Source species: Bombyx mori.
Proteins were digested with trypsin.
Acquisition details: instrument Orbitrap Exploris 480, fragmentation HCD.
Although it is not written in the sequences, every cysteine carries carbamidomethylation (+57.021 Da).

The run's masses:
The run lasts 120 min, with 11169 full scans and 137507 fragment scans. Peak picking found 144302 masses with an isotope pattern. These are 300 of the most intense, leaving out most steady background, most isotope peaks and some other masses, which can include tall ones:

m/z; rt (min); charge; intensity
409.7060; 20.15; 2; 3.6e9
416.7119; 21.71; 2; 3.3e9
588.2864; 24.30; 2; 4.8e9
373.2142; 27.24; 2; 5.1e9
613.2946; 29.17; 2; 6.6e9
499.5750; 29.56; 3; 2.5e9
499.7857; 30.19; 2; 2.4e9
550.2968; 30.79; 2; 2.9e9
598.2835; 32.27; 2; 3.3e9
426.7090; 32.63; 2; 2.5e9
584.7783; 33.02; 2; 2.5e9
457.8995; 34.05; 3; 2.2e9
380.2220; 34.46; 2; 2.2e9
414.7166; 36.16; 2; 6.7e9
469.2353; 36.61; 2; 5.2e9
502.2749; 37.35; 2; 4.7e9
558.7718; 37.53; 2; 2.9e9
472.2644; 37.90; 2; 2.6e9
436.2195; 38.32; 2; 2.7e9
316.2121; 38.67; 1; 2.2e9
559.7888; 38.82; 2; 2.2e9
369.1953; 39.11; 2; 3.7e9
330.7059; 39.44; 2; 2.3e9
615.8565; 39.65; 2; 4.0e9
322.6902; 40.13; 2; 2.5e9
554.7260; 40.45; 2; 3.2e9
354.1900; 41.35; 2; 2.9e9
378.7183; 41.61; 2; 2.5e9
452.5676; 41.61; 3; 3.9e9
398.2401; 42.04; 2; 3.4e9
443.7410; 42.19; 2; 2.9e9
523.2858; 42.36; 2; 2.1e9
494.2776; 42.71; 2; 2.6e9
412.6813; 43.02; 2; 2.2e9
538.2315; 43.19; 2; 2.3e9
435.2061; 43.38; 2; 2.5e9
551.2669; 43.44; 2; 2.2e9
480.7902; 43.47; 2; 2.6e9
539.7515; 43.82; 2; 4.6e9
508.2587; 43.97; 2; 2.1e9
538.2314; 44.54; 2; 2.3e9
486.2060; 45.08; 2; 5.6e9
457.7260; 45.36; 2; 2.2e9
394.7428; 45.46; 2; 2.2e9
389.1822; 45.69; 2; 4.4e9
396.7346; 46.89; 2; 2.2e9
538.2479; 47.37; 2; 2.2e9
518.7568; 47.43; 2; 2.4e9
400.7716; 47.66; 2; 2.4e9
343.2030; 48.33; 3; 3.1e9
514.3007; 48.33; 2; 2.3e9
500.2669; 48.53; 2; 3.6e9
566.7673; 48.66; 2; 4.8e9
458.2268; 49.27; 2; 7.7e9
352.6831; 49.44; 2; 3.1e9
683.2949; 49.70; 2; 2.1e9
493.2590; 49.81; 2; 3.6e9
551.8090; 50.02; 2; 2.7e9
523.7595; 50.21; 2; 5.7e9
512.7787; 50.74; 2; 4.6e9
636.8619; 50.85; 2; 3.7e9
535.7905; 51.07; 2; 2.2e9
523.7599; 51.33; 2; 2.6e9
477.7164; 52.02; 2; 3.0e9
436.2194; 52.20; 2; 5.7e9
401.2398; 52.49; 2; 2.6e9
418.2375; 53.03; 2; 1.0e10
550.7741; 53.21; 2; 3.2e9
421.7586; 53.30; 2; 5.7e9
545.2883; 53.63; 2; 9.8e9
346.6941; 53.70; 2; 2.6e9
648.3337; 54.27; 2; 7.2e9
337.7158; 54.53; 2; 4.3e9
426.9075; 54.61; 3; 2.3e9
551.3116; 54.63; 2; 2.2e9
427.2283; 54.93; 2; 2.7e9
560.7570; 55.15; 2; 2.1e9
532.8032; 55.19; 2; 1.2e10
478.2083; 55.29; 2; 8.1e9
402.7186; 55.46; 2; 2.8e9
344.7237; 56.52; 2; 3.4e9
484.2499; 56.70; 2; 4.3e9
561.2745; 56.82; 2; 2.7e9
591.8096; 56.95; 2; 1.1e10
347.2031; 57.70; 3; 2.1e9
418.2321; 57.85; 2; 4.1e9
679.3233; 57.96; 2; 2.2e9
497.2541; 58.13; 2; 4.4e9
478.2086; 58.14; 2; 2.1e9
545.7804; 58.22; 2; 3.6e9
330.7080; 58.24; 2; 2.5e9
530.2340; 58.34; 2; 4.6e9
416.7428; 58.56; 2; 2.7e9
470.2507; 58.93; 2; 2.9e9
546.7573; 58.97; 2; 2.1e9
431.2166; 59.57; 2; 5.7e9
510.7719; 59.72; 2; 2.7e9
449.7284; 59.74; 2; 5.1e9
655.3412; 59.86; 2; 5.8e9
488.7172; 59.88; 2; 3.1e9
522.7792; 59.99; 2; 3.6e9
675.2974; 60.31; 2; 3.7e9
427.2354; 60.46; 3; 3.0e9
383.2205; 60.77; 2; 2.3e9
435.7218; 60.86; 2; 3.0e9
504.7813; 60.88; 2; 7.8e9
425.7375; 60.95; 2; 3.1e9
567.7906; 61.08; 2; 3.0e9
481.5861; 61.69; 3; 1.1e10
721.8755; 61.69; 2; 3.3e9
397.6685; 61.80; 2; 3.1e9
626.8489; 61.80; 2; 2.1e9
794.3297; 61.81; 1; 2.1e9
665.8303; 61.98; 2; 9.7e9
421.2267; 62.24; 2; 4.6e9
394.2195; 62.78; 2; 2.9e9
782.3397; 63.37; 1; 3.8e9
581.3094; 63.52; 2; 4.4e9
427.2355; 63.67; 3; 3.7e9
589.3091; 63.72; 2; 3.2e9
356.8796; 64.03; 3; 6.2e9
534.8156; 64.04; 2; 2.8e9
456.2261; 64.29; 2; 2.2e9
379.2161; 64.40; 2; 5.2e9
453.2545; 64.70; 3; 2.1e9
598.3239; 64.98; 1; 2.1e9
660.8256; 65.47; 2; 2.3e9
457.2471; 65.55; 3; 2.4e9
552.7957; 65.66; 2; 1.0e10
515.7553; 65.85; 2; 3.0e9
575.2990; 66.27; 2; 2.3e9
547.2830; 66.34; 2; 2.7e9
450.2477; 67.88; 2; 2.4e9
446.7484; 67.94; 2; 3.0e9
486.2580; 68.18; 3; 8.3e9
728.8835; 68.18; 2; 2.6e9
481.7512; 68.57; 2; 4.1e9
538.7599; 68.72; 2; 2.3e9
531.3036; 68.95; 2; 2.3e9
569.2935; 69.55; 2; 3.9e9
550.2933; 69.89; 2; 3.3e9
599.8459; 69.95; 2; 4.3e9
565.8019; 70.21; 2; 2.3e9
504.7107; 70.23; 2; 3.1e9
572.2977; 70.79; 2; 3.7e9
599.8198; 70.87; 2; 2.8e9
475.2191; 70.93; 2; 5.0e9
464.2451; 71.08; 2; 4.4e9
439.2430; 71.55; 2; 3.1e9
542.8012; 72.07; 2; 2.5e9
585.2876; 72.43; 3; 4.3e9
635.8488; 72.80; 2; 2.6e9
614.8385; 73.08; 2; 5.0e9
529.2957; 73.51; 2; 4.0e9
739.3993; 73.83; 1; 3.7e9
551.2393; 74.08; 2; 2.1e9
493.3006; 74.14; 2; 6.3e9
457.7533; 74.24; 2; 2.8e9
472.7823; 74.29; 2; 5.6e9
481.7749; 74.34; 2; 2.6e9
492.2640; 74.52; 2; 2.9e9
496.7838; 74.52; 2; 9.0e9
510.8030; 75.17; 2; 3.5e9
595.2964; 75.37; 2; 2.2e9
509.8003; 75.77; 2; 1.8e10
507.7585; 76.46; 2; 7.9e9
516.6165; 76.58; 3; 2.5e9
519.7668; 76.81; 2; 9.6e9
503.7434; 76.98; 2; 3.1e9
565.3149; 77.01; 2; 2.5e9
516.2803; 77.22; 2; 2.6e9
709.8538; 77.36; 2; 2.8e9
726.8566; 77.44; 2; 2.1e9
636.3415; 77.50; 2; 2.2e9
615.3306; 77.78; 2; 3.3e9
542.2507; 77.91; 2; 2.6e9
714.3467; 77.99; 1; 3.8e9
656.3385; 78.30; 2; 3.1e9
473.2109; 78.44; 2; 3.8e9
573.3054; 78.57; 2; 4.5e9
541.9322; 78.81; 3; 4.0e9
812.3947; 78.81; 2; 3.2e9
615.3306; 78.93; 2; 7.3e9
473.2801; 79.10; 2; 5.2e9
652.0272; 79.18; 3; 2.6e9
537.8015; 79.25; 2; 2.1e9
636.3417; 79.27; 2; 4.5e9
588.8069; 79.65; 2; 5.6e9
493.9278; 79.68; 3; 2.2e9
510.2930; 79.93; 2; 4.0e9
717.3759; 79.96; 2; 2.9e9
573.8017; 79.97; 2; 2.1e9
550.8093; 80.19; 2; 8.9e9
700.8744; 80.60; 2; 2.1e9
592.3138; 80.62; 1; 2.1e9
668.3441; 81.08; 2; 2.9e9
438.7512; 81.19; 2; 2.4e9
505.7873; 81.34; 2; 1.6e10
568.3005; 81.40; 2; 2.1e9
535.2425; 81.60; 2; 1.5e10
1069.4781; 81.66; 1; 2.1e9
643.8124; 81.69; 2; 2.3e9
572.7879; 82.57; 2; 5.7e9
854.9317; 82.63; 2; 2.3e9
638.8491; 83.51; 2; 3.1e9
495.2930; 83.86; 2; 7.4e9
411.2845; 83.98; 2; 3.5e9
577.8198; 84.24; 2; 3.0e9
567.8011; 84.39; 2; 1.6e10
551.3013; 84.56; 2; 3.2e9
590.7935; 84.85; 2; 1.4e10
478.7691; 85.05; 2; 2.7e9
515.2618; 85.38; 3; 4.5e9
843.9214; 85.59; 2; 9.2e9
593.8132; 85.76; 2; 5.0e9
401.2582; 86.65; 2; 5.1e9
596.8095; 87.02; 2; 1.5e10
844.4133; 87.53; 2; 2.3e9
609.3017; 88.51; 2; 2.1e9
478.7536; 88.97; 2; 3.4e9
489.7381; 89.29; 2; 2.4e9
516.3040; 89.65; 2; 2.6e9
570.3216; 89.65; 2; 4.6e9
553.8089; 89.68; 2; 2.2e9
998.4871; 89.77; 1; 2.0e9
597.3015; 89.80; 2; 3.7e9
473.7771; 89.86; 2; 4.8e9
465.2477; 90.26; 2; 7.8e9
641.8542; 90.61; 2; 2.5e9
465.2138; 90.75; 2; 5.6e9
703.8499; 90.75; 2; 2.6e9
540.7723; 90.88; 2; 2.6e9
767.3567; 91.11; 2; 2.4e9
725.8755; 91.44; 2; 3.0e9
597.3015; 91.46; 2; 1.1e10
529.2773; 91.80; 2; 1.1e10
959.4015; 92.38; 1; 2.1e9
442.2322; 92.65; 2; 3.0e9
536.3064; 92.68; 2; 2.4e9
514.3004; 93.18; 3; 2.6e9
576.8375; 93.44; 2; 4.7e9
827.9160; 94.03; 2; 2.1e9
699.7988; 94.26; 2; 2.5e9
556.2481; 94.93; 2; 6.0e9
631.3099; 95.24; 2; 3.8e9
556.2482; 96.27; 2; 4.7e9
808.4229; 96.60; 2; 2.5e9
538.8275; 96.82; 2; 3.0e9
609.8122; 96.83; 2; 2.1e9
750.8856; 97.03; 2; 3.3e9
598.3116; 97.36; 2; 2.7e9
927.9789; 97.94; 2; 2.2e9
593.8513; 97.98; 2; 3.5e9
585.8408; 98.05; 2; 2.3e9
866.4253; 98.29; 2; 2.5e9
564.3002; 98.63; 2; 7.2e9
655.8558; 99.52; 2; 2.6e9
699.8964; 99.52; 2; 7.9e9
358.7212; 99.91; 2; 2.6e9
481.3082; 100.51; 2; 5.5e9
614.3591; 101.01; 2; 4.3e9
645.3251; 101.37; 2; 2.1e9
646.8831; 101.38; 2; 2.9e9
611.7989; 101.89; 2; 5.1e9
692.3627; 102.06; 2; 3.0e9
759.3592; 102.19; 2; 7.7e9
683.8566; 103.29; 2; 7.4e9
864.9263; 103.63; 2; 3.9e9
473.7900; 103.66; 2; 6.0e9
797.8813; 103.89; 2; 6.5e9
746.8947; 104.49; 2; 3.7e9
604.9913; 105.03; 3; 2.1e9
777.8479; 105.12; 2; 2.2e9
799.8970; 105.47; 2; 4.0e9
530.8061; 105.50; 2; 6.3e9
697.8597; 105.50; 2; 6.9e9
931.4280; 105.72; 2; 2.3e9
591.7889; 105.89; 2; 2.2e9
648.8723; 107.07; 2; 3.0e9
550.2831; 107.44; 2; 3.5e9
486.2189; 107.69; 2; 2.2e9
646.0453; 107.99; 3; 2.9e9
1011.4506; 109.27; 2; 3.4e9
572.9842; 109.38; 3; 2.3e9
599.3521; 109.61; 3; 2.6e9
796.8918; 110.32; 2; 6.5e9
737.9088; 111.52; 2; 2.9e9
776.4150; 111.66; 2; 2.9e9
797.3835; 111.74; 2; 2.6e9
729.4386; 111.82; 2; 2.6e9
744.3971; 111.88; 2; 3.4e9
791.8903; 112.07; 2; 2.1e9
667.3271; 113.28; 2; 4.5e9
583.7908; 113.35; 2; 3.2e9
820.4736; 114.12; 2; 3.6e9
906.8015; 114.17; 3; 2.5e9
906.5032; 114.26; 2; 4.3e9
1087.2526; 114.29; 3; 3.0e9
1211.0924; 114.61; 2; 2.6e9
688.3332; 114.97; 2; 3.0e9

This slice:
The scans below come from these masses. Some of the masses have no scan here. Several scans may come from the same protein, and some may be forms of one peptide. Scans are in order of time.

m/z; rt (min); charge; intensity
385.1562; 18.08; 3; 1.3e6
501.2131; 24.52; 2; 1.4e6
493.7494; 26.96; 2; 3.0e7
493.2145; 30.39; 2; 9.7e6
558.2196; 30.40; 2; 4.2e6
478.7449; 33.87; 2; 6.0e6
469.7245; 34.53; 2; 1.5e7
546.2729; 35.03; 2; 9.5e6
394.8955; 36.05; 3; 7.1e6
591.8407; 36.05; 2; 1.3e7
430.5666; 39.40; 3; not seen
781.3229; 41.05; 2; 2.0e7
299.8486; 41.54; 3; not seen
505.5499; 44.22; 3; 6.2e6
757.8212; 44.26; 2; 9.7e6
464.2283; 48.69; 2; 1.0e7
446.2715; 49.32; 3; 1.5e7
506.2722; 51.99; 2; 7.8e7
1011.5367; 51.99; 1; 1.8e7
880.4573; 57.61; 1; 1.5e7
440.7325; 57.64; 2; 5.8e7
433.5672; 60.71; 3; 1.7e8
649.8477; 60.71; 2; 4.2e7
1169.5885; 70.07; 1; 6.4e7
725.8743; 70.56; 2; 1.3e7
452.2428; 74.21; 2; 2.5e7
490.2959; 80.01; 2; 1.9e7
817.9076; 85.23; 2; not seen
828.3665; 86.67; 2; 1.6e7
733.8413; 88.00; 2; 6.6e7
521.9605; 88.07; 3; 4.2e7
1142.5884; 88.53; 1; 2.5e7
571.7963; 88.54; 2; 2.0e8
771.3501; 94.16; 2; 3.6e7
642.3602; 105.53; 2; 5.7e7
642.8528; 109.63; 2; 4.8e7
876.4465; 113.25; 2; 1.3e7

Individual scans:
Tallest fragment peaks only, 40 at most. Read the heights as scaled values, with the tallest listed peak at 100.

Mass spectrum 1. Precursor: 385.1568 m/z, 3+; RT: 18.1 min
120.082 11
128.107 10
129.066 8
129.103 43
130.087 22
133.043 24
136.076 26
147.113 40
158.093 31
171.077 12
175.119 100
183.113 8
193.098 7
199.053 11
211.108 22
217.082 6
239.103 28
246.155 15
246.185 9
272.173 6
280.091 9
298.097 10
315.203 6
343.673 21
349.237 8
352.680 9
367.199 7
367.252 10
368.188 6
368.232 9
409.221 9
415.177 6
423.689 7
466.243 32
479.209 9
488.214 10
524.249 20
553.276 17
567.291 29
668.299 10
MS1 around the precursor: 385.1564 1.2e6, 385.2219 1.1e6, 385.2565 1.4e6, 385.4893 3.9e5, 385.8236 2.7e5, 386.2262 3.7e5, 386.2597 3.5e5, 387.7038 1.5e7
Top hit: CECHTGYAR
Conf.: very strong
What each peak is: {"y1+": 175.119, "y4+": 466.243, "y1-NH3+": 158.093, "y5+": 567.291, "immonium Y": 136.076, "a1+": 133.043, "y6-H2O++": 343.673, "y2+": 246.155, "internal-CH": 298.097, "y8-H2O++": 488.214, "y6++": 352.680, "y3+": 409.221, "y7-H2O++": 423.689}

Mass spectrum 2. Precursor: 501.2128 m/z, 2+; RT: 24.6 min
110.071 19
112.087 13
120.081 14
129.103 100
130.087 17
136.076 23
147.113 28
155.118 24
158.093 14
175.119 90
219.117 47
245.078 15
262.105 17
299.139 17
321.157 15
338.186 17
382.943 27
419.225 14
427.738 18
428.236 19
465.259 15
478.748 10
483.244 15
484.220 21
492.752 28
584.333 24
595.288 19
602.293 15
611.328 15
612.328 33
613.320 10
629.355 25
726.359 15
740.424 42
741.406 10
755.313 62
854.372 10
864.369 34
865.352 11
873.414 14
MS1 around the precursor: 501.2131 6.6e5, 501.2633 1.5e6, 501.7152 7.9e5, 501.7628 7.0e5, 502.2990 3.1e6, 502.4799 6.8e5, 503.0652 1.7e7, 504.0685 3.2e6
Top hit: M(ox)VCQEYR
Conf.: very strong
What each peak is: {"y1+": 175.119, "y5+": 755.313, "a2+": 219.117, "immonium Y": 136.076, "y4+": 595.288, "y2+": 338.186, "y2-NH3+": 321.157, "y1-NH3+": 158.093, "immonium R-NH3": 112.087, "y6+": 854.372}

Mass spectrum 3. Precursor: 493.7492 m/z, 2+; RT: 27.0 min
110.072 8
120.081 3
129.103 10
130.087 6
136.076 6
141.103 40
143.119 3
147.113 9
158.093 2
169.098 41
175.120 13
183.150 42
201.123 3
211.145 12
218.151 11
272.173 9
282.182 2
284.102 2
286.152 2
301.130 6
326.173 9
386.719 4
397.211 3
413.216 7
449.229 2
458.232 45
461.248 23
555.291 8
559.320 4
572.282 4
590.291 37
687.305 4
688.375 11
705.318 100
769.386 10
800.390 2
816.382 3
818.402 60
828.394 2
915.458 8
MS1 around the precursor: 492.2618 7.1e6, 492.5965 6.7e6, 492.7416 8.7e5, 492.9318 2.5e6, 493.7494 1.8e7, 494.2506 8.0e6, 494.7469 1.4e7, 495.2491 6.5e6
Top hit: APIDEGTQR
Conf.: very strong
What each peak is: {"y6+": 705.318, "y7+": 818.402, "y8++": 458.232, "internal-PI-CO": 183.150, "b2+": 169.098, "a2+": 141.103, "y5+": 590.291, "y4+": 461.248, "y1+": 175.120, "internal-PI": 211.145, "internal-PID": 326.173, "y8+": 915.458, "y6-H2O+": 687.305, "y5-H2O+": 572.282, "b4+": 397.211, "b3+": 282.182, "y2-NH3+": 286.152, "y8-H2O++": 449.229, "y1-NH3+": 158.093, "y7-H2O+": 800.390}

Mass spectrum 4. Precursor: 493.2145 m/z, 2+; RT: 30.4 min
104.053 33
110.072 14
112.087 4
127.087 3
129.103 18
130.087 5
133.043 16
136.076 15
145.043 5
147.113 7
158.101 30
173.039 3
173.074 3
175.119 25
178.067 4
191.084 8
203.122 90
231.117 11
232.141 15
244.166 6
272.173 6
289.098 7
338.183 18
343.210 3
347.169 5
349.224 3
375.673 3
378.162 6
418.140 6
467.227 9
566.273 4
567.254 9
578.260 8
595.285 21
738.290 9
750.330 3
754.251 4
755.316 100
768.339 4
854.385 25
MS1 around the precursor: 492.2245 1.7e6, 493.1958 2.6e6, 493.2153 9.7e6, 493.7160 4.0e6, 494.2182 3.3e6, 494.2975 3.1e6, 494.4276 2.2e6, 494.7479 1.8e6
Compared with scan 2, this peptide measures about 16.00 Da lighter. Recurring here: scan 2's y1+, y2+, y4+, y5+ and y6+.
Top hit: MVCQEYR
Conf.: very strong
What each peak is: {"y5+": 755.316, "a2+": 203.122, "immonium M": 104.053, "y6+": 854.385, "y1+": 175.119, "y4+": 595.285, "y2+": 338.183, "immonium C(cam)": 133.043, "immonium Y": 136.076, "b2+": 231.117, "y3+": 467.227, "y5-NH3+": 738.290, "y4-NH3+": 578.260, "internal-CQ": 289.098, "internal-CQE": 418.140, "y5++": 378.162, "immonium R-NH3": 112.087}

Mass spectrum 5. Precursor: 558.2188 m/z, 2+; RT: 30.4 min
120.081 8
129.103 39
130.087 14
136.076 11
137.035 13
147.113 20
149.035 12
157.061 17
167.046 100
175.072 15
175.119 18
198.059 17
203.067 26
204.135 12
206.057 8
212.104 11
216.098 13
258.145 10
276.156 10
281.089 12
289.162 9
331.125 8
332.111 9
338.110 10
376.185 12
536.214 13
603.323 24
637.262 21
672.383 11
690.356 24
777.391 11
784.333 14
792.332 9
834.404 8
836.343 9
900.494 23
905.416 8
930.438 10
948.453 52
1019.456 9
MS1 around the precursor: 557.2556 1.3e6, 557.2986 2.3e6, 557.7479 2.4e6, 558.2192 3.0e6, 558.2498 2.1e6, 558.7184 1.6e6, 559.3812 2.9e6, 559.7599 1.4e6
Top hit: SDEFTCGN(deam)GK
Conf.: very strong
What each peak is: {"y1-H2O+": 129.103, "b2+": 203.067, "y6+": 637.262, "y1+": 147.113, "a2+": 175.072, "y7+": 784.333, "y1-NH3+": 130.087, "y5+": 536.214, "y4+": 376.185, "y2+": 204.135, "b3+": 332.111, "immonium F": 120.081}

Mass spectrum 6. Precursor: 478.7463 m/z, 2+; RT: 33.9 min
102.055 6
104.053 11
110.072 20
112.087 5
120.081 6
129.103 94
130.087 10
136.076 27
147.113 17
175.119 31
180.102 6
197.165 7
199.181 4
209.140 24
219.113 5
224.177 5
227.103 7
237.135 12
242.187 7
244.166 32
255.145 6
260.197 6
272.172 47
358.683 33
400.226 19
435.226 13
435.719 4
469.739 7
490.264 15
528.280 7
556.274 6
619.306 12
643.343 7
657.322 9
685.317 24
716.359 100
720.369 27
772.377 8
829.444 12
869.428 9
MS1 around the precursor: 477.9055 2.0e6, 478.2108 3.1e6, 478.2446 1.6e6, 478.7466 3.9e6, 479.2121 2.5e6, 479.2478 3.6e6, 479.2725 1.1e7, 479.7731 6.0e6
Top hit: (ac)-DRLEEPR
Conf.: moderate
What each peak is: {"y2+": 272.172, "y1+": 175.119, "b5+": 685.317, "y6++": 400.226, "a5+": 657.322, "y5+": 643.343, "prec-H2O++": 469.739, "a4+": 528.280, "y2-NH3+": 255.145, "b4+": 556.274, "immonium E": 102.055, "immonium R-NH3": 112.087}

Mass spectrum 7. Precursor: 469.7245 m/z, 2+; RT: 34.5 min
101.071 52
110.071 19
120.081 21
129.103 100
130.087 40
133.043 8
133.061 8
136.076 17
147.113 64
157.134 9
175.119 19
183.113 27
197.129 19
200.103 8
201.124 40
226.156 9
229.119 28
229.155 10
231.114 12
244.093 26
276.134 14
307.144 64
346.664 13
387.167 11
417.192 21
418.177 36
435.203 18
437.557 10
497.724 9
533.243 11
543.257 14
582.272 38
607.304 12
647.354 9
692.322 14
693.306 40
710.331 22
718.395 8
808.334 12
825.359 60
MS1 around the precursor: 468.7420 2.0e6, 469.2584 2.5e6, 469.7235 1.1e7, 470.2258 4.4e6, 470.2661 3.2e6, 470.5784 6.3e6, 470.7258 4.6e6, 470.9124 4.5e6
Top hit: LDQFQCK
Conf.: very strong
What each peak is: {"y1-H2O+": 129.103, "y1+": 147.113, "y2+": 307.144, "y6+": 825.359, "immonium Q": 101.071, "y1-NH3+": 130.087, "a2+": 201.124, "y5-NH3+": 693.306, "y4+": 582.272, "y3-NH3+": 418.177, "b2+": 229.119, "internal-DQ": 244.093, "y5+": 710.331, "y3-H2O+": 417.192, "immonium F": 120.081, "y3+": 435.203, "internal-QF": 276.134, "y6-NH3+": 808.334, "immonium C(cam)": 133.043}

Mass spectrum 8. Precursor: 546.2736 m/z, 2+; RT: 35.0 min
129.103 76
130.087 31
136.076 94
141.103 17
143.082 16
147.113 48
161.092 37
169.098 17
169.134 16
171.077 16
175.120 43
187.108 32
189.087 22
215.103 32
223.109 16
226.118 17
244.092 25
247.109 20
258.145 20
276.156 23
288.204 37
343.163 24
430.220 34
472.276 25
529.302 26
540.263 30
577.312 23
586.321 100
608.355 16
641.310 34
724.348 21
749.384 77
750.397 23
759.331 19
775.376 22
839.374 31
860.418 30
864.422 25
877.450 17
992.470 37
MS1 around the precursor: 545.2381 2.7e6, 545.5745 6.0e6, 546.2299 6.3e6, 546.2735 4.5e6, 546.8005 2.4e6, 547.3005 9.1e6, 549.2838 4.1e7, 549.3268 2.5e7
Top hit: VDQYGGPVEK
Conf.: very strong
What each peak is: {"y6+": 586.321, "immonium Y": 136.076, "y7+": 749.384, "y1-H2O+": 129.103, "y1+": 147.113, "y9+": 992.470, "y8-H2O++": 430.220, "a2+": 187.108, "b2+": 215.103, "y1-NH3+": 130.087, "y8-NH3+": 860.418, "y5+": 529.302, "internal-DQ": 244.092, "y4+": 472.276, "b3+": 343.163, "y2+": 276.156, "y2-H2O+": 258.145, "y8+": 877.450}

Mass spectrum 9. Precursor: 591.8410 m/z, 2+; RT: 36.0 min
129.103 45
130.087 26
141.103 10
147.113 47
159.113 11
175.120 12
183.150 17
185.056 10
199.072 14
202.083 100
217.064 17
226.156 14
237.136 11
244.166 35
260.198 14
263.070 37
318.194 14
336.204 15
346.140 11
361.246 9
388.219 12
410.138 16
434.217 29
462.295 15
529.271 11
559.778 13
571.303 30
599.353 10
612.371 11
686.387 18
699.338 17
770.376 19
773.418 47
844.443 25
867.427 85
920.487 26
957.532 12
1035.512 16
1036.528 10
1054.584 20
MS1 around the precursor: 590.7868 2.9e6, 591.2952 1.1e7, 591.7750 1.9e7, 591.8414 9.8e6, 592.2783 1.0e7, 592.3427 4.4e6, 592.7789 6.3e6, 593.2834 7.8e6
Top hit: KPISSVPETPK
Conf.: very strong
What each peak is: {"y1+": 147.113, "y1-H2O+": 129.103, "y2+": 244.166, "y5+": 571.303, "y1-NH3+": 130.087, "y8+": 844.443, "y10+": 1054.584, "b2+": 226.156, "y9+": 957.532, "b6+": 612.371}
Likely also present: M(ox)DFSSHTTLK, 2+, precursor 591.78. Ions: y2+ 260.198, b2+ 263.070, y3+ 361.246, b3+ 410.138, y4+ 462.295, y5+ 599.353, y6+ 686.387, y7+ 773.418, y8+ 920.487, y9+ 1035.512

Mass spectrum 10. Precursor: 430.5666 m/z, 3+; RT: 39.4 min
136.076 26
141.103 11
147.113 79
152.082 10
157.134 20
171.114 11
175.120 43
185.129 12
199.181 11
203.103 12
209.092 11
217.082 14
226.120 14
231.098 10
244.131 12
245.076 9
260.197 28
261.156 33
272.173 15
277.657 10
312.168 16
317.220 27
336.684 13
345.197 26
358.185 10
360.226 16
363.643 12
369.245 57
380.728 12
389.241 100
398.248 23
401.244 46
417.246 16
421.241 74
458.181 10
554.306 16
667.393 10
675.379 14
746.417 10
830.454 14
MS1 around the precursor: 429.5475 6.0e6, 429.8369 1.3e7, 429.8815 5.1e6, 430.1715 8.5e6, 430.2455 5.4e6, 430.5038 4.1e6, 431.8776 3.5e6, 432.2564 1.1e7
Top hit: TKTEYLHLER
Conf.: strong
What each peak is: {"y1+": 175.120, "immonium Y": 136.076, "y4+": 554.306, "y3+": 417.246, "y6+": 830.454, "y4++": 277.657, "y5+": 667.393}

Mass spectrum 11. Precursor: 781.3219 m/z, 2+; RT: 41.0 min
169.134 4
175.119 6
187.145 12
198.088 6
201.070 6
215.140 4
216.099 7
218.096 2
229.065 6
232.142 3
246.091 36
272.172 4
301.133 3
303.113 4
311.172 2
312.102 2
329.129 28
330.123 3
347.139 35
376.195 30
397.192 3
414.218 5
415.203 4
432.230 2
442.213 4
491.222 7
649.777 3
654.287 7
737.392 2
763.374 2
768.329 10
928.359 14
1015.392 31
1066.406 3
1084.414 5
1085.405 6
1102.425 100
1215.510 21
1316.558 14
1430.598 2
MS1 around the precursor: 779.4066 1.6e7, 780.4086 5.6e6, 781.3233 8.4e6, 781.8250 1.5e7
Top hit: MNTISSCNYDGSGR
Conf.: very strong
What each peak is: {"y10+": 1102.425, "b2+": 246.091, "b3+": 347.139, "y9+": 1015.392, "y4+": 376.195, "b3-H2O+": 329.129, "y11+": 1215.510, "y12+": 1316.558, "y8+": 928.359, "internal-TI-CO": 187.145, "y7+": 768.329, "y5+": 491.222, "internal-NT": 216.099, "y6+": 654.287, "y1+": 175.119, "y10-NH3+": 1085.405, "b2-NH3+": 229.065, "internal-NT-H2O": 198.088, "y10-H2O+": 1084.414, "b4-H2O+": 442.213, "internal-TI": 215.140, "y2+": 232.142, "y12-H2O++": 649.777, "y13+": 1430.598, "a2+": 218.096}

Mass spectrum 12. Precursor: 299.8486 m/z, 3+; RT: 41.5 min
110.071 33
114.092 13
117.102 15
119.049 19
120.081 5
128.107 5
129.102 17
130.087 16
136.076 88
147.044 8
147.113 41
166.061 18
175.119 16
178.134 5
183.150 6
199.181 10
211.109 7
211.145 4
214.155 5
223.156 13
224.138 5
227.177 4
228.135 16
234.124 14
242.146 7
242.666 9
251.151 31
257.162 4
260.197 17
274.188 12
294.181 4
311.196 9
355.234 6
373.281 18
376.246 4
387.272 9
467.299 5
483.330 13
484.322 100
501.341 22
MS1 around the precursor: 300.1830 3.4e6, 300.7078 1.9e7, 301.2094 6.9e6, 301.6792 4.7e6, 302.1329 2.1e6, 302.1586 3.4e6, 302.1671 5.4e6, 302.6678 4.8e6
Top hit: YLHPIVR
Conf.: very strong
What each peak is: {"y4+": 484.322, "immonium Y": 136.076, "immonium H": 110.071, "internal-LH": 251.151, "y1+": 175.119, "internal-LH-CO": 223.156, "y2+": 274.188, "y5++": 311.196, "y4++": 242.666, "y3+": 387.272, "internal-PI-CO": 183.150, "y4-NH3+": 467.299, "internal-PI": 211.145, "y2-NH3+": 257.162}

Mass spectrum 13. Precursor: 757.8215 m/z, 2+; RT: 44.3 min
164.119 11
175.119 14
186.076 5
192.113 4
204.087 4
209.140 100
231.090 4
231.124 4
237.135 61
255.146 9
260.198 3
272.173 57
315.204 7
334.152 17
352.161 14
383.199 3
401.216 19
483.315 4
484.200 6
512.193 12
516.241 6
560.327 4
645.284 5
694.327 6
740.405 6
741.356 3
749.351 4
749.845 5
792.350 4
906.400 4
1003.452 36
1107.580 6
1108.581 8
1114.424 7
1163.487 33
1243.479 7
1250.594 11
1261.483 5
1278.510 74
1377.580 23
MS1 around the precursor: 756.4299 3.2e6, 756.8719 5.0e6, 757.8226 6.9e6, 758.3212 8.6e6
Top hit: HVDCPNFEDEPR
Conf.: very strong
What each peak is: {"a2+": 209.140, "y10+": 1278.510, "b2+": 237.135, "y2+": 272.173, "y8+": 1003.452, "y9+": 1163.487, "y11+": 1377.580, "y3+": 401.216, "b3-H2O+": 334.152, "y1+": 175.119, "b3+": 352.161, "b4+": 512.193, "y2-NH3+": 255.146, "b9+": 1114.424, "b10+": 1243.479, "y4+": 516.241, "a4+": 484.200, "y5+": 645.284, "y10-NH3+": 1261.483, "y7+": 906.400, "y6+": 792.350}

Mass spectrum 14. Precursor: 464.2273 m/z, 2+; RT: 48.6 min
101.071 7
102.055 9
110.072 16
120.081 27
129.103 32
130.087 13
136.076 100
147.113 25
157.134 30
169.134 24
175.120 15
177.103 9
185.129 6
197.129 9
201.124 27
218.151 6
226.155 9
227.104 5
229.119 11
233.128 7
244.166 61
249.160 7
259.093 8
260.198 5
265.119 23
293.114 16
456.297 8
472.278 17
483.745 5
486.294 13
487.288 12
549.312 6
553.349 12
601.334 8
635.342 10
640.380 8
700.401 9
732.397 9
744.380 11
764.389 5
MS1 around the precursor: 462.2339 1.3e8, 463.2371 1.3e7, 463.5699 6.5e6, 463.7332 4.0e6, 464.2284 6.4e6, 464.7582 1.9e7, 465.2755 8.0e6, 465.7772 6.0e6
Top hit: YEYLDPK
Conf.: very strong
What each peak is: {"immonium Y": 136.076, "y2+": 244.166, "y1-H2O+": 129.103, "internal-LD-CO": 201.124, "y1+": 147.113, "a2+": 265.119, "y4+": 472.278, "b2+": 293.114, "y1-NH3+": 130.087, "internal-LD": 229.119, "y5+": 635.342, "immonium E": 102.055, "y2-H2O+": 226.155, "y6+": 764.389}

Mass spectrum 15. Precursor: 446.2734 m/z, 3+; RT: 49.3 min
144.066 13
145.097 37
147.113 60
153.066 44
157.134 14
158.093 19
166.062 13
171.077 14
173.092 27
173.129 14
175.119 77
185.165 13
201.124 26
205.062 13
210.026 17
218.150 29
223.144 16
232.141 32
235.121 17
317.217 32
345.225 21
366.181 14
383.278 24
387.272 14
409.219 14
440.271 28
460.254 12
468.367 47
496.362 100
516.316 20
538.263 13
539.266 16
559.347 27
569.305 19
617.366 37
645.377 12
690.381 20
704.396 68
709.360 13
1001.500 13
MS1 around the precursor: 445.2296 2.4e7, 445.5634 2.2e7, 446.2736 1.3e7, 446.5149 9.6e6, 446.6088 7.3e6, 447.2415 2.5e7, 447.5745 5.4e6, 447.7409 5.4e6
Top hit: RLILHSTEVLR
Conf.: very strong
What each peak is: {"b4+": 496.362, "y1+": 175.119, "y6+": 704.396, "a4+": 468.367, "y5+": 617.366, "b5++": 317.217, "prec-H2O+++": 440.271, "b3+": 383.278, "y4+": 516.316, "y1-NH3+": 158.093, "y3+": 387.272}

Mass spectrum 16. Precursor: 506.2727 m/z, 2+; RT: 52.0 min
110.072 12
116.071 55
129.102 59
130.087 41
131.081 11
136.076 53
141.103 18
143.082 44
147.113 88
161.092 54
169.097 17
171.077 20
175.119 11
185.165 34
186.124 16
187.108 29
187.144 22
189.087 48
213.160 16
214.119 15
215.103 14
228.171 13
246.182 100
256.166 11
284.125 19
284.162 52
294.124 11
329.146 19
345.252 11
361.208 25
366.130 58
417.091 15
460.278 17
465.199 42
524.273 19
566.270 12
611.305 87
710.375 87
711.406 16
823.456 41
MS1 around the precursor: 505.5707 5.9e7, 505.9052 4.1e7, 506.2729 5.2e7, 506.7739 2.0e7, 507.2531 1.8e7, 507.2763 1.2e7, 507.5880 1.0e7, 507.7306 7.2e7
Top hit: STIVSYDVK
Conf.: very strong
What each peak is: {"y2+": 246.182, "y1+": 147.113, "y5+": 611.305, "y6+": 710.375, "y1-H2O+": 129.102, "internal-SYD": 366.130, "a2+": 161.092, "immonium Y": 136.076, "b3-H2O+": 284.162, "b2+": 189.087, "internal-VSYD": 465.199, "y1-NH3+": 130.087, "y7+": 823.456, "internal-IV-CO": 185.165, "internal-VS": 187.108, "y3+": 361.208, "b2-H2O+": 171.077, "y4+": 524.273, "internal-VS-H2O": 169.097, "internal-IV": 213.160, "internal-DV": 215.103, "y2-H2O+": 228.171}

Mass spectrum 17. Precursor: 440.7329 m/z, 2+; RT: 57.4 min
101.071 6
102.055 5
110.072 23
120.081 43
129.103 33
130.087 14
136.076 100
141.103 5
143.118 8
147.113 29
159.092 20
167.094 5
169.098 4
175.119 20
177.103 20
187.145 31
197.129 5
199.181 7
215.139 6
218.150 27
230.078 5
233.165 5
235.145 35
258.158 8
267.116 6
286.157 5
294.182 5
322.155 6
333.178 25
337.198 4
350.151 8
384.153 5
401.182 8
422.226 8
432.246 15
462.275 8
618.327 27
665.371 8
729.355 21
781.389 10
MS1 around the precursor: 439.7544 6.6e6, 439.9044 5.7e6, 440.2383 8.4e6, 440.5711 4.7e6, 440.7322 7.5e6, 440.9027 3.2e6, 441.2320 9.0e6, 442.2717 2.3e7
Top hit: VYWVDAK
Conf.: very strong
What each peak is: {"immonium Y": 136.076, "a2+": 235.145, "y1-H2O+": 129.103, "y1+": 147.113, "y5+": 618.327, "y2+": 218.150, "y3+": 333.178, "immonium W": 159.092, "y4+": 432.246, "y1-NH3+": 130.087, "y6+": 781.389, "internal-WV-CO": 258.158, "internal-WVD": 401.182, "internal-YW": 350.151, "internal-YW-CO": 322.155, "internal-WV": 286.157}

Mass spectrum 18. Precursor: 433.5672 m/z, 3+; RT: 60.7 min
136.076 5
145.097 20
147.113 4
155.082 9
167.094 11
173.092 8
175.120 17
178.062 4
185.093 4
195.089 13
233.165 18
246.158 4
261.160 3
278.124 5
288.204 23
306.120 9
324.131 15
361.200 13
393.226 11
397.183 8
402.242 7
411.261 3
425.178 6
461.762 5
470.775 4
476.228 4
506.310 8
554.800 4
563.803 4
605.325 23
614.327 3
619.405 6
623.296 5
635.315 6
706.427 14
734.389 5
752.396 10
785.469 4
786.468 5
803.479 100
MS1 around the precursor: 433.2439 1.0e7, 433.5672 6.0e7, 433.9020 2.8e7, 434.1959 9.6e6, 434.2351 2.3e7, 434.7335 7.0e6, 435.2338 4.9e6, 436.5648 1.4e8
Top hit: ATEGHPSLLFAR
Conf.: very strong
What each peak is: {"y7+": 803.479, "y11-H2O++": 605.325, "a2+": 145.097, "internal-LF-CO": 233.165, "y1+": 175.120, "internal-EGH": 324.131, "y6+": 706.427, "internal-GH": 195.089, "y3+": 393.226, "internal-GH-CO": 167.094, "internal-EGH-H2O": 306.120, "b2-H2O+": 155.082, "b2+": 173.092, "y4+": 506.310, "y7++": 402.242, "y5+": 619.405, "internal-TEGH": 425.178, "y8-H2O++": 461.762, "y2+": 246.158, "y10-H2O++": 554.800, "y10++": 563.803, "y7-H2O+": 785.469, "y8++": 470.775, "internal-PS": 185.093, "y11++": 614.327, "internal-PSLL": 411.261, "internal-LF": 261.160}

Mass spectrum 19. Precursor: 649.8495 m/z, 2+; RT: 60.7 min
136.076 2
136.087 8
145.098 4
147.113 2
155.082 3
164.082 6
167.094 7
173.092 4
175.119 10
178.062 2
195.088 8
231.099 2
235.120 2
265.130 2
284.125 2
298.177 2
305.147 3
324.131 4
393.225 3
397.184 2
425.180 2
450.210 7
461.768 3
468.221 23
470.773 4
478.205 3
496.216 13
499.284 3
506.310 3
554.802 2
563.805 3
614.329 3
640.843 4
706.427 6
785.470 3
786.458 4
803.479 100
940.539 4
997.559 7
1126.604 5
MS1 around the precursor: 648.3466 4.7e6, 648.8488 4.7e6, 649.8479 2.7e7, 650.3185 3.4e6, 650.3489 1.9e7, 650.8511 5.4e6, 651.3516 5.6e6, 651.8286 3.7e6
The same neutral mass as scan 18, in a different charge state and at about the same time. The peaks in common include scan 18's y1+, y3+, y4+, y6+, y7+, y8++, y10++ and y11++.
Top hit: ATEGHPSLLFAR
Conf.: very strong
What each peak is: {"y7+": 803.479, "a5+": 468.221, "b5+": 496.216, "y1+": 175.119, "internal-GH": 195.088, "internal-GH-CO": 167.094, "y9+": 997.559, "y6+": 706.427, "y10+": 1126.604, "internal-EGH": 324.131, "prec-H2O++": 640.843, "b2+": 173.092, "a2+": 145.098, "y8+": 940.539, "y7-NH3+": 786.458, "y8++": 470.773, "b2-H2O+": 155.082, "b5-H2O+": 478.205, "y8-H2O++": 461.768, "y11++": 614.329, "y10++": 563.805, "y4+": 506.310, "y3+": 393.225, "y9++": 499.284, "y7-H2O+": 785.470, "internal-PSL": 298.177, "b3-H2O+": 284.125, "y10-H2O++": 554.802, "internal-HP": 235.120, "internal-TEGH": 425.180, "internal-TE": 231.099}

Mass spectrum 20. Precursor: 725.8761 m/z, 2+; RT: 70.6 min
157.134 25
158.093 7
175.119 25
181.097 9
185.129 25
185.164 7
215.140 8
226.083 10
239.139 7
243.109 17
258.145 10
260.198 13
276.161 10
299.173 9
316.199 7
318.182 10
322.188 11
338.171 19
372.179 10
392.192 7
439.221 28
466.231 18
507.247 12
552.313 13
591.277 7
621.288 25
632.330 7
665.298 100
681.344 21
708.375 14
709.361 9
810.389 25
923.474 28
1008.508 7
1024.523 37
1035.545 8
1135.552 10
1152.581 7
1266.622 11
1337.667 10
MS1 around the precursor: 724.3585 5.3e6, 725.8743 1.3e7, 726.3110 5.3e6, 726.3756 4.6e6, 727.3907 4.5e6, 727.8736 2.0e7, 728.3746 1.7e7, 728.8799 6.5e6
Top hit: IANQTLEEIYEK
Conf.: very strong
What each peak is: {"y8+": 1024.523, "y7+": 923.474, "y3+": 439.221, "y6+": 810.389, "b2+": 185.129, "a2+": 157.134, "y5+": 681.344, "internal-NQ": 243.109, "y10+": 1266.622, "y2-H2O+": 258.145, "y11+": 1337.667, "internal-LEE": 372.179, "y9-NH3+": 1135.552, "b3+": 299.173, "internal-TL": 215.140, "y9+": 1152.581}

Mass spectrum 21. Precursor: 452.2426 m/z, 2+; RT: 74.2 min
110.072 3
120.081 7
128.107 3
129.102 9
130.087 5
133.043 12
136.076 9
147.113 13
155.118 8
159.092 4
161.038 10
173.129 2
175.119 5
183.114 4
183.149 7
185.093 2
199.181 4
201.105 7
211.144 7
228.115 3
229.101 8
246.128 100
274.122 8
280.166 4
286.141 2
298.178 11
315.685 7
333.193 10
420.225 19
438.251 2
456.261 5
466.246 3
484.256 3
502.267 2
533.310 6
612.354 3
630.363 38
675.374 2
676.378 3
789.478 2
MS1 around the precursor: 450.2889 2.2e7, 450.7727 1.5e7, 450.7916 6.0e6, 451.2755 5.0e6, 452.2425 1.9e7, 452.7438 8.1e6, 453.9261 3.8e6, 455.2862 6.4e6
Top hit: CIPLSWK
Conf.: very strong
What each peak is: {"a2+": 246.128, "y5+": 630.363, "y3+": 420.225, "y1+": 147.113, "a1+": 133.043, "internal-PLS": 298.178, "y2+": 333.193, "y1-H2O+": 129.102, "b2+": 274.122, "internal-IP-CO": 183.149, "internal-IP": 211.144, "y5++": 315.685, "y4+": 533.310, "y1-NH3+": 130.087, "immonium W": 159.092, "internal-PLS-H2O": 280.166, "b4-H2O+": 466.246, "b4+": 484.256, "y5-H2O+": 612.354}

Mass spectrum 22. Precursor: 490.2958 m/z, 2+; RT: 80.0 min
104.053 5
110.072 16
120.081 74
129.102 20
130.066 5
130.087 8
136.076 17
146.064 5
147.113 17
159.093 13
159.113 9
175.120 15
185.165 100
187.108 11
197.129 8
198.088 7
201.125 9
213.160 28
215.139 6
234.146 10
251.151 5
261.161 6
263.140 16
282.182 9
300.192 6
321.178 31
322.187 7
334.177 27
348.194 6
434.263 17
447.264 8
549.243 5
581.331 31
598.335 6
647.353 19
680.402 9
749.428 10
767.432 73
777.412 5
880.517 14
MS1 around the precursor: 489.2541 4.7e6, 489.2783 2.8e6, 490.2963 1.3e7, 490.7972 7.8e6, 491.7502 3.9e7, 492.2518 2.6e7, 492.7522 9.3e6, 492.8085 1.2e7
Top hit: VLSVFLSSK
Conf.: very strong
What each peak is: {"a2+": 185.165, "immonium F": 120.081, "y7+": 767.432, "y5+": 581.331, "y3+": 321.178, "b2+": 213.160, "internal-SVF": 334.177, "y1-H2O+": 129.102, "y4+": 434.263, "y1+": 147.113, "y8+": 880.517, "internal-SV": 187.108, "y2+": 234.146, "y7-H2O+": 749.428, "b3-H2O+": 282.182, "y6+": 680.402, "internal-SV-CO": 159.113, "internal-LS": 201.125, "y1-NH3+": 130.087, "internal-LSVF": 447.264, "b3+": 300.192, "internal-FLS": 348.194, "internal-FL": 261.161}

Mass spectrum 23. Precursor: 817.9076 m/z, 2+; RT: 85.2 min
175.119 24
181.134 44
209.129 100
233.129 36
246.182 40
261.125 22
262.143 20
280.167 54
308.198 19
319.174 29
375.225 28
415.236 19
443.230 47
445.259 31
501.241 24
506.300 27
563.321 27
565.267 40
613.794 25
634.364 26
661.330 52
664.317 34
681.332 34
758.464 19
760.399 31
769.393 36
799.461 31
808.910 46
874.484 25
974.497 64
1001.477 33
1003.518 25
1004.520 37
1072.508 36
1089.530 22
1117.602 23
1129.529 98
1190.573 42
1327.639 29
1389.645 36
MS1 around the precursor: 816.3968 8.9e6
Top hit: NANLIDEQNLFESK
Conf.: weak
Not ruled out: DYQPTEQDILRTR, very weak
What each peak is for the leading candidate: {"prec-H2O++": 808.910}

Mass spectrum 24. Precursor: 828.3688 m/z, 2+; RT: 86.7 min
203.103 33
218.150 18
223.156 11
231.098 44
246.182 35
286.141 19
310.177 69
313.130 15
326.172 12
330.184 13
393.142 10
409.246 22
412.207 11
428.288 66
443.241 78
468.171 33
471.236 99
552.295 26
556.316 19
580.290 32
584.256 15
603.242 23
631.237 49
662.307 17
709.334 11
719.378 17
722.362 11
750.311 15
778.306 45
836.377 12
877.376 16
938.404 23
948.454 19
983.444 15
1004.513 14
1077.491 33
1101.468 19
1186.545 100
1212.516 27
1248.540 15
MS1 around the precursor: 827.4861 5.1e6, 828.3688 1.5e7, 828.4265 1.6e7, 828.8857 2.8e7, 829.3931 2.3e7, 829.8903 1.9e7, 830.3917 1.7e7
Top hit: TEFDCGGGMCIPLAK
Conf.: weak
What each peak is: {"y4+": 428.288, "b2+": 231.098, "a2+": 203.103, "y2+": 218.150}

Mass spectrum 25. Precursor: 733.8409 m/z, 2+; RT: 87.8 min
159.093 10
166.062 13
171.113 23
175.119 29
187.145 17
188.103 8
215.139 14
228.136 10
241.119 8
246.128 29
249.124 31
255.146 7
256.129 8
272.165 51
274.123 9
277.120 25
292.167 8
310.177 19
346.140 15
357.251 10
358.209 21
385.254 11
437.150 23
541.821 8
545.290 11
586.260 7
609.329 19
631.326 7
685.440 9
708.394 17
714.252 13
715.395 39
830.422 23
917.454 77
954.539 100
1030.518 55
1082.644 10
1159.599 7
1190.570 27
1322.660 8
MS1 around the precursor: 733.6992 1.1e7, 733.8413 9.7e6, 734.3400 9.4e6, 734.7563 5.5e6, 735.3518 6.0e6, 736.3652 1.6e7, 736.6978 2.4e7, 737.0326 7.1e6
Top hit: FECLSDGLCIPR
Conf.: very strong
What each peak is: {"y8+": 917.454, "y6+": 715.395, "a2+": 249.124, "y1+": 175.119, "internal-CL-CO": 246.128, "y10+": 1190.570, "b2+": 277.120, "internal-GL": 171.113, "y7+": 830.422, "b3+": 437.150, "y4+": 545.290, "y3+": 385.254, "internal-CL": 274.123, "y2-NH3+": 255.146}

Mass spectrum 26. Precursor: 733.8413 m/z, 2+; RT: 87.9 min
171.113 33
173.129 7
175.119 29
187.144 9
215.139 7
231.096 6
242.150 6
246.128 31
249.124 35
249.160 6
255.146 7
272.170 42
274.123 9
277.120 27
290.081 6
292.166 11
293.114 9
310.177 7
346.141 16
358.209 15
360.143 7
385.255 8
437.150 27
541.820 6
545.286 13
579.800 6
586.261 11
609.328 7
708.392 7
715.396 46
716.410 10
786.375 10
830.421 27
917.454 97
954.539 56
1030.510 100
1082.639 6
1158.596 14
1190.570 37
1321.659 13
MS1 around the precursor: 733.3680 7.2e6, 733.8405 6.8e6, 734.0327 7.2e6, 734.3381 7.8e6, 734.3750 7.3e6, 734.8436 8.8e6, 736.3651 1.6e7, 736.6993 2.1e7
The same precursor as scan 25 and at about the same time. Recurring here: that scan's b3+, y1+, y3+, y4+, y6+, y7+, y8+ and y10+.
Top hit: FECLSDGLCIPR
Conf.: very strong
What each peak is: {"y8+": 917.454, "y6+": 715.396, "y2+": 272.170, "y10+": 1190.570, "a2+": 249.124, "internal-GL": 171.113, "internal-CL-CO": 246.128, "y1+": 175.119, "b2+": 277.120, "y7+": 830.421, "b3+": 437.150, "y4+": 545.286, "internal-CL": 274.123, "y3+": 385.255, "y2-NH3+": 255.146, "internal-EC": 290.081}

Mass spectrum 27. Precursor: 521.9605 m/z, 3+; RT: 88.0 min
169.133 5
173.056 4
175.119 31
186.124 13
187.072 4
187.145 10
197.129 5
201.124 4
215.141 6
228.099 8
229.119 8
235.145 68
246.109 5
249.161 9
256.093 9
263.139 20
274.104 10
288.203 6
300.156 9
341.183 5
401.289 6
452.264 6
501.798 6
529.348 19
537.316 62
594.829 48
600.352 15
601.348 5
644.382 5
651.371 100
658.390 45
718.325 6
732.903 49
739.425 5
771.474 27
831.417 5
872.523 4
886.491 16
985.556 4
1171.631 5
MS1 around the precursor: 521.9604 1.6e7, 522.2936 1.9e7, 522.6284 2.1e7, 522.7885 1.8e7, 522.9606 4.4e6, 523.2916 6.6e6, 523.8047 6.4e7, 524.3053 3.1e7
Top hit: VYLDAVFRPNLTR
Conf.: very strong
What each peak is: {"y11++": 651.371, "a2+": 235.145, "y9++": 537.316, "y12++": 732.903, "y10++": 594.829, "y1+": 175.119, "b2+": 263.139, "y7-NH3+": 886.491, "y5+": 600.352, "y3-H2O++": 186.124, "internal-LT-CO": 187.145, "internal-LDA": 300.156, "internal-LD": 229.119, "y8++": 501.798, "internal-LT": 215.141, "y7++": 452.264, "internal-LT-H2O": 197.129, "y6-NH3+": 739.425, "y10-NH3+": 1171.631, "internal-LD-CO": 201.124, "internal-DA": 187.072, "y8-NH3+": 985.556}

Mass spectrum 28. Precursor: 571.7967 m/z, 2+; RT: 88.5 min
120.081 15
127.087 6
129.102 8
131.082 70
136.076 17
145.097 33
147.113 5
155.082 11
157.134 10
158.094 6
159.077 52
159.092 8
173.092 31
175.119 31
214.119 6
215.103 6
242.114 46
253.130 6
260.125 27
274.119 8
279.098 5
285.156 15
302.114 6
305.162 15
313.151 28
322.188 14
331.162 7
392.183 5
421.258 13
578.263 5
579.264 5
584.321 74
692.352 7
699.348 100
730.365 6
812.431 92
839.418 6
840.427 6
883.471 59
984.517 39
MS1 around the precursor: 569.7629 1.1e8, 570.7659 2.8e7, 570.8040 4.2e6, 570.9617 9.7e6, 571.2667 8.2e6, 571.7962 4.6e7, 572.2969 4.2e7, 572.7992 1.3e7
Top hit: SATALDYVFR
Conf.: very strong
What each peak is: {"y5+": 699.348, "y6+": 812.431, "y4+": 584.321, "a2+": 131.082, "y7+": 883.471, "b2+": 159.077, "b3-H2O+": 242.114, "y8+": 984.517, "internal-AT-CO": 145.097, "y1+": 175.119, "internal-AT": 173.092, "b4-H2O+": 313.151, "b3+": 260.125, "immonium Y": 136.076, "y2-NH3+": 305.162, "immonium F": 120.081, "y2+": 322.188, "y3+": 421.258, "internal-AT-H2O": 155.082, "b4+": 331.162, "y1-NH3+": 158.094, "internal-LDY": 392.183, "internal-DY": 279.098}

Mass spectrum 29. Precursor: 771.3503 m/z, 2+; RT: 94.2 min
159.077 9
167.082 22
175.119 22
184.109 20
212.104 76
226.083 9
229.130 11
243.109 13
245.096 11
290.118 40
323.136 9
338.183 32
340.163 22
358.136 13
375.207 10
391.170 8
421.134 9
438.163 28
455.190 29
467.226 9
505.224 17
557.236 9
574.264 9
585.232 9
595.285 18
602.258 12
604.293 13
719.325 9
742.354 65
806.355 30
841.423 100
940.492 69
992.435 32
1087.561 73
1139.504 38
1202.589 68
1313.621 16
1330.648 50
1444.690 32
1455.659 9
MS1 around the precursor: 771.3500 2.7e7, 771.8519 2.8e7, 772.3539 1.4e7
Top hit: TGMIFWSDVNDEK
Conf.: very strong
What each peak is: {"b3+": 290.118, "y9+": 1139.504, "y8+": 992.435, "y7+": 806.355, "y4+": 505.224, "y5+": 604.293, "b2+": 159.077, "y6+": 719.325}

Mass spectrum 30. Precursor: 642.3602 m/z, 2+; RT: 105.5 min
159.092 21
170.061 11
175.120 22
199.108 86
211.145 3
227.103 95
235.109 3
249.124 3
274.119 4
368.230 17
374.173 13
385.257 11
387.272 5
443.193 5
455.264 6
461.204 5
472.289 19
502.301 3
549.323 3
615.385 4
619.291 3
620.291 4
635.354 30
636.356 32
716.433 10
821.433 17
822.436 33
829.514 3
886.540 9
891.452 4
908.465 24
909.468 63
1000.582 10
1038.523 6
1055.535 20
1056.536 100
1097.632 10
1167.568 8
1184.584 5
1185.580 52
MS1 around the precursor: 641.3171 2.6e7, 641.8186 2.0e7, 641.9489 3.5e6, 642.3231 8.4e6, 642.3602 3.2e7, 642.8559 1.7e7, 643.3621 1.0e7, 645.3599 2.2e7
Top hit: WPNGLTLDLVR
Conf.: strong
What each peak is: {"y1+": 175.120, "immonium W": 159.092, "y6+": 716.433, "y10+": 1097.632, "y9+": 1000.582, "y8+": 886.540, "y3+": 387.272, "y5+": 615.385, "y4+": 502.301, "y10++": 549.323, "y7+": 829.514}

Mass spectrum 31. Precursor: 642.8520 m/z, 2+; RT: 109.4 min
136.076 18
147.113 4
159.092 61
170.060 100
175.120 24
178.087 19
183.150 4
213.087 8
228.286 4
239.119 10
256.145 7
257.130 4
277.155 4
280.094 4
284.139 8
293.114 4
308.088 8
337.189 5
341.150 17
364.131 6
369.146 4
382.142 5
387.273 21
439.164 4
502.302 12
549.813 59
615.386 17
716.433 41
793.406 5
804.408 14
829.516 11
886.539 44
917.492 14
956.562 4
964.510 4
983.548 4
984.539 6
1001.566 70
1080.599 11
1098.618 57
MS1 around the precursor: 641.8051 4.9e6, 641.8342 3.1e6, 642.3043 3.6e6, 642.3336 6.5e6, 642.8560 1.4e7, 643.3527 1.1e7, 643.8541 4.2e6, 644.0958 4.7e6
Relative to scan 30, the neutral mass is about 0.98 Da heavier. Shared peaks include that scan's y1+, y3+, y4+, y5+, y6+, y7+ and y8+. Shifted by that mass, divided by the ion's charge: that scan's y9+ to 1001.566, y10+ to 1098.618, y10++ to 549.813.
Top hit: WPN(deam)GLTLDLVR
Conf.: very strong
What each peak is: {"y9+": 1001.566, "immonium W": 159.092, "y10++": 549.813, "y10+": 1098.618, "y8+": 886.539, "y6+": 716.433, "y1+": 175.120, "y3+": 387.273, "y5+": 615.386, "y4+": 502.302, "y7+": 829.516, "y10-H2O+": 1080.599, "internal-PN(deam)": 213.087, "b2+": 284.139, "a2+": 256.145, "y9-NH3+": 984.539, "b3-NH3+": 382.142, "y9-H2O+": 983.548, "b4-NH3+": 439.164}

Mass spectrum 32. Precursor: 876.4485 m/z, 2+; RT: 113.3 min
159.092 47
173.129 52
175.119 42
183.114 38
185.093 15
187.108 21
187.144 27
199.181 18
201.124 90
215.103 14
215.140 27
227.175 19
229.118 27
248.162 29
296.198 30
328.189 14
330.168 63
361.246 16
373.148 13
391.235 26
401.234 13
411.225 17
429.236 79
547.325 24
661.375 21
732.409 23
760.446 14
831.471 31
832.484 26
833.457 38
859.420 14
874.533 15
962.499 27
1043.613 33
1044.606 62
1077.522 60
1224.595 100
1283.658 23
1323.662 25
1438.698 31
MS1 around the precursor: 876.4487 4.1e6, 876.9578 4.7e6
Top hit: VTLDVFDETANWLTK
Conf.: very strong
What each peak is: {"y10+": 1224.595, "b2+": 201.124, "b4+": 429.236, "internal-TLD": 330.168, "y9+": 1077.522, "a2+": 173.129, "immonium W": 159.092, "y7+": 833.457, "b2-H2O+": 183.114, "y12+": 1438.698, "b3-H2O+": 296.198, "y2+": 248.162, "internal-TL": 215.140, "internal-LD": 229.118, "internal-TL-CO": 187.144, "y8+": 962.499, "y11+": 1323.662, "y4+": 547.325, "y6+": 732.409, "y5+": 661.375, "internal-DV-CO": 187.108, "b4-H2O+": 411.225, "y3+": 361.246, "internal-LDV": 328.189, "internal-DV": 215.103}

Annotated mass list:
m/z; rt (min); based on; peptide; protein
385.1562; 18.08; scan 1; CECHTGYAR; LpR3
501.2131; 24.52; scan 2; M(ox)VCQEYR; LpR3
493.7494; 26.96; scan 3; APIDEGTQR; LpR3
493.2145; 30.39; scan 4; MVCQEYR; LpR3
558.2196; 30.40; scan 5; SDEFTCGN(deam)GK; LpR3
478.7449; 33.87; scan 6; (ac)-DRLEEPR (uncertain); LpR3, if the peptide is right
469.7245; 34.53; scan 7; LDQFQCK; LpR3
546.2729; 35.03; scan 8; VDQYGGPVEK; Presequence protease, mitochondrial (A0A8R2R3P3)
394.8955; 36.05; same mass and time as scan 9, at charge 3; KPISSVPETPK; a variant or close relative of LpR3
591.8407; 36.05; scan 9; KPISSVPETPK; a variant or close relative of LpR3
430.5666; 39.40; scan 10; TKTEYLHLER; Presequence protease, mitochondrial (A0A8R2R3P3)
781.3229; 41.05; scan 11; MNTISSCNYDGSGR; LpR3
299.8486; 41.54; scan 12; YLHPIVR; Presequence protease, mitochondrial (A0A8R2R3P3)
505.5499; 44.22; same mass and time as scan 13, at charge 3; HVDCPNFEDEPR; LpR3
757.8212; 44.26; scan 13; HVDCPNFEDEPR; LpR3
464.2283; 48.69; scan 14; YEYLDPK; Presequence protease, mitochondrial (A0A8R2R3P3)
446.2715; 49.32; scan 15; RLILHSTEVLR; LpR3
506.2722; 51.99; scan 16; STIVSYDVK; LpR3
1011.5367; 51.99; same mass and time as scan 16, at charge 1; STIVSYDVK; LpR3
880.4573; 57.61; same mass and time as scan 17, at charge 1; VYWVDAK; LpR3
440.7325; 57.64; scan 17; VYWVDAK; LpR3
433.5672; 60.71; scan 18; ATEGHPSLLFAR; LpR3
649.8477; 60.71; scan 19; ATEGHPSLLFAR; LpR3
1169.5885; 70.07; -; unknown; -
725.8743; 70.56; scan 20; IANQTLEEIYEK; Presequence protease, mitochondrial (A0A8R2R3P3)
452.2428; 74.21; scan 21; CIPLSWK; LpR3
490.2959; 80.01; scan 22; VLSVFLSSK; Presequence protease, mitochondrial (A0A8R2R3P3)
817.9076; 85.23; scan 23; NANLIDEQNLFESK (uncertain); Presequence protease, mitochondrial (A0A8R2R3P3), if the peptide is right
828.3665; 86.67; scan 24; TEFDCGGGMCIPLAK (uncertain); LpR3, if the peptide is right
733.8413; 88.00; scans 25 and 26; FECLSDGLCIPR; LpR3
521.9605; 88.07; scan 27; VYLDAVFRPNLTR; Presequence protease, mitochondrial (A0A8R2R3P3)
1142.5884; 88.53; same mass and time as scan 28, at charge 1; SATALDYVFR; LpR3
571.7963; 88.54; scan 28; SATALDYVFR; LpR3
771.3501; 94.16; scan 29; TGMIFWSDVNDEK; LpR3
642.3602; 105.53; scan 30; WPNGLTLDLVR; LpR3
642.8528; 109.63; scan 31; WPN(deam)GLTLDLVR; LpR3
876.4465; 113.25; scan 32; VTLDVFDETANWLTK; Presequence protease, mitochondrial (A0A8R2R3P3)

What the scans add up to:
- Scans 1, 2, 3, 4, 5, 7, 9, 11, 13, 15, 16, 17, 18, 19, 21, 25, 26, 28, 29, 30 and 31: 17 peptides of Lipophorin receptor (LpR3, Q2PGW0) or of its close relatives. Scans 6 and 24 may belong here too.
- Scans 8, 10, 12, 14, 20, 22, 27 and 32: 8 peptides of Presequence protease, mitochondrial (A0A8R2R3P3). These scans cover residues 70-79, 160-172, 286-292, 314-323, 406-417, 856-871 and 901-915 of its 1016 residues. Scan 23 may belong here too.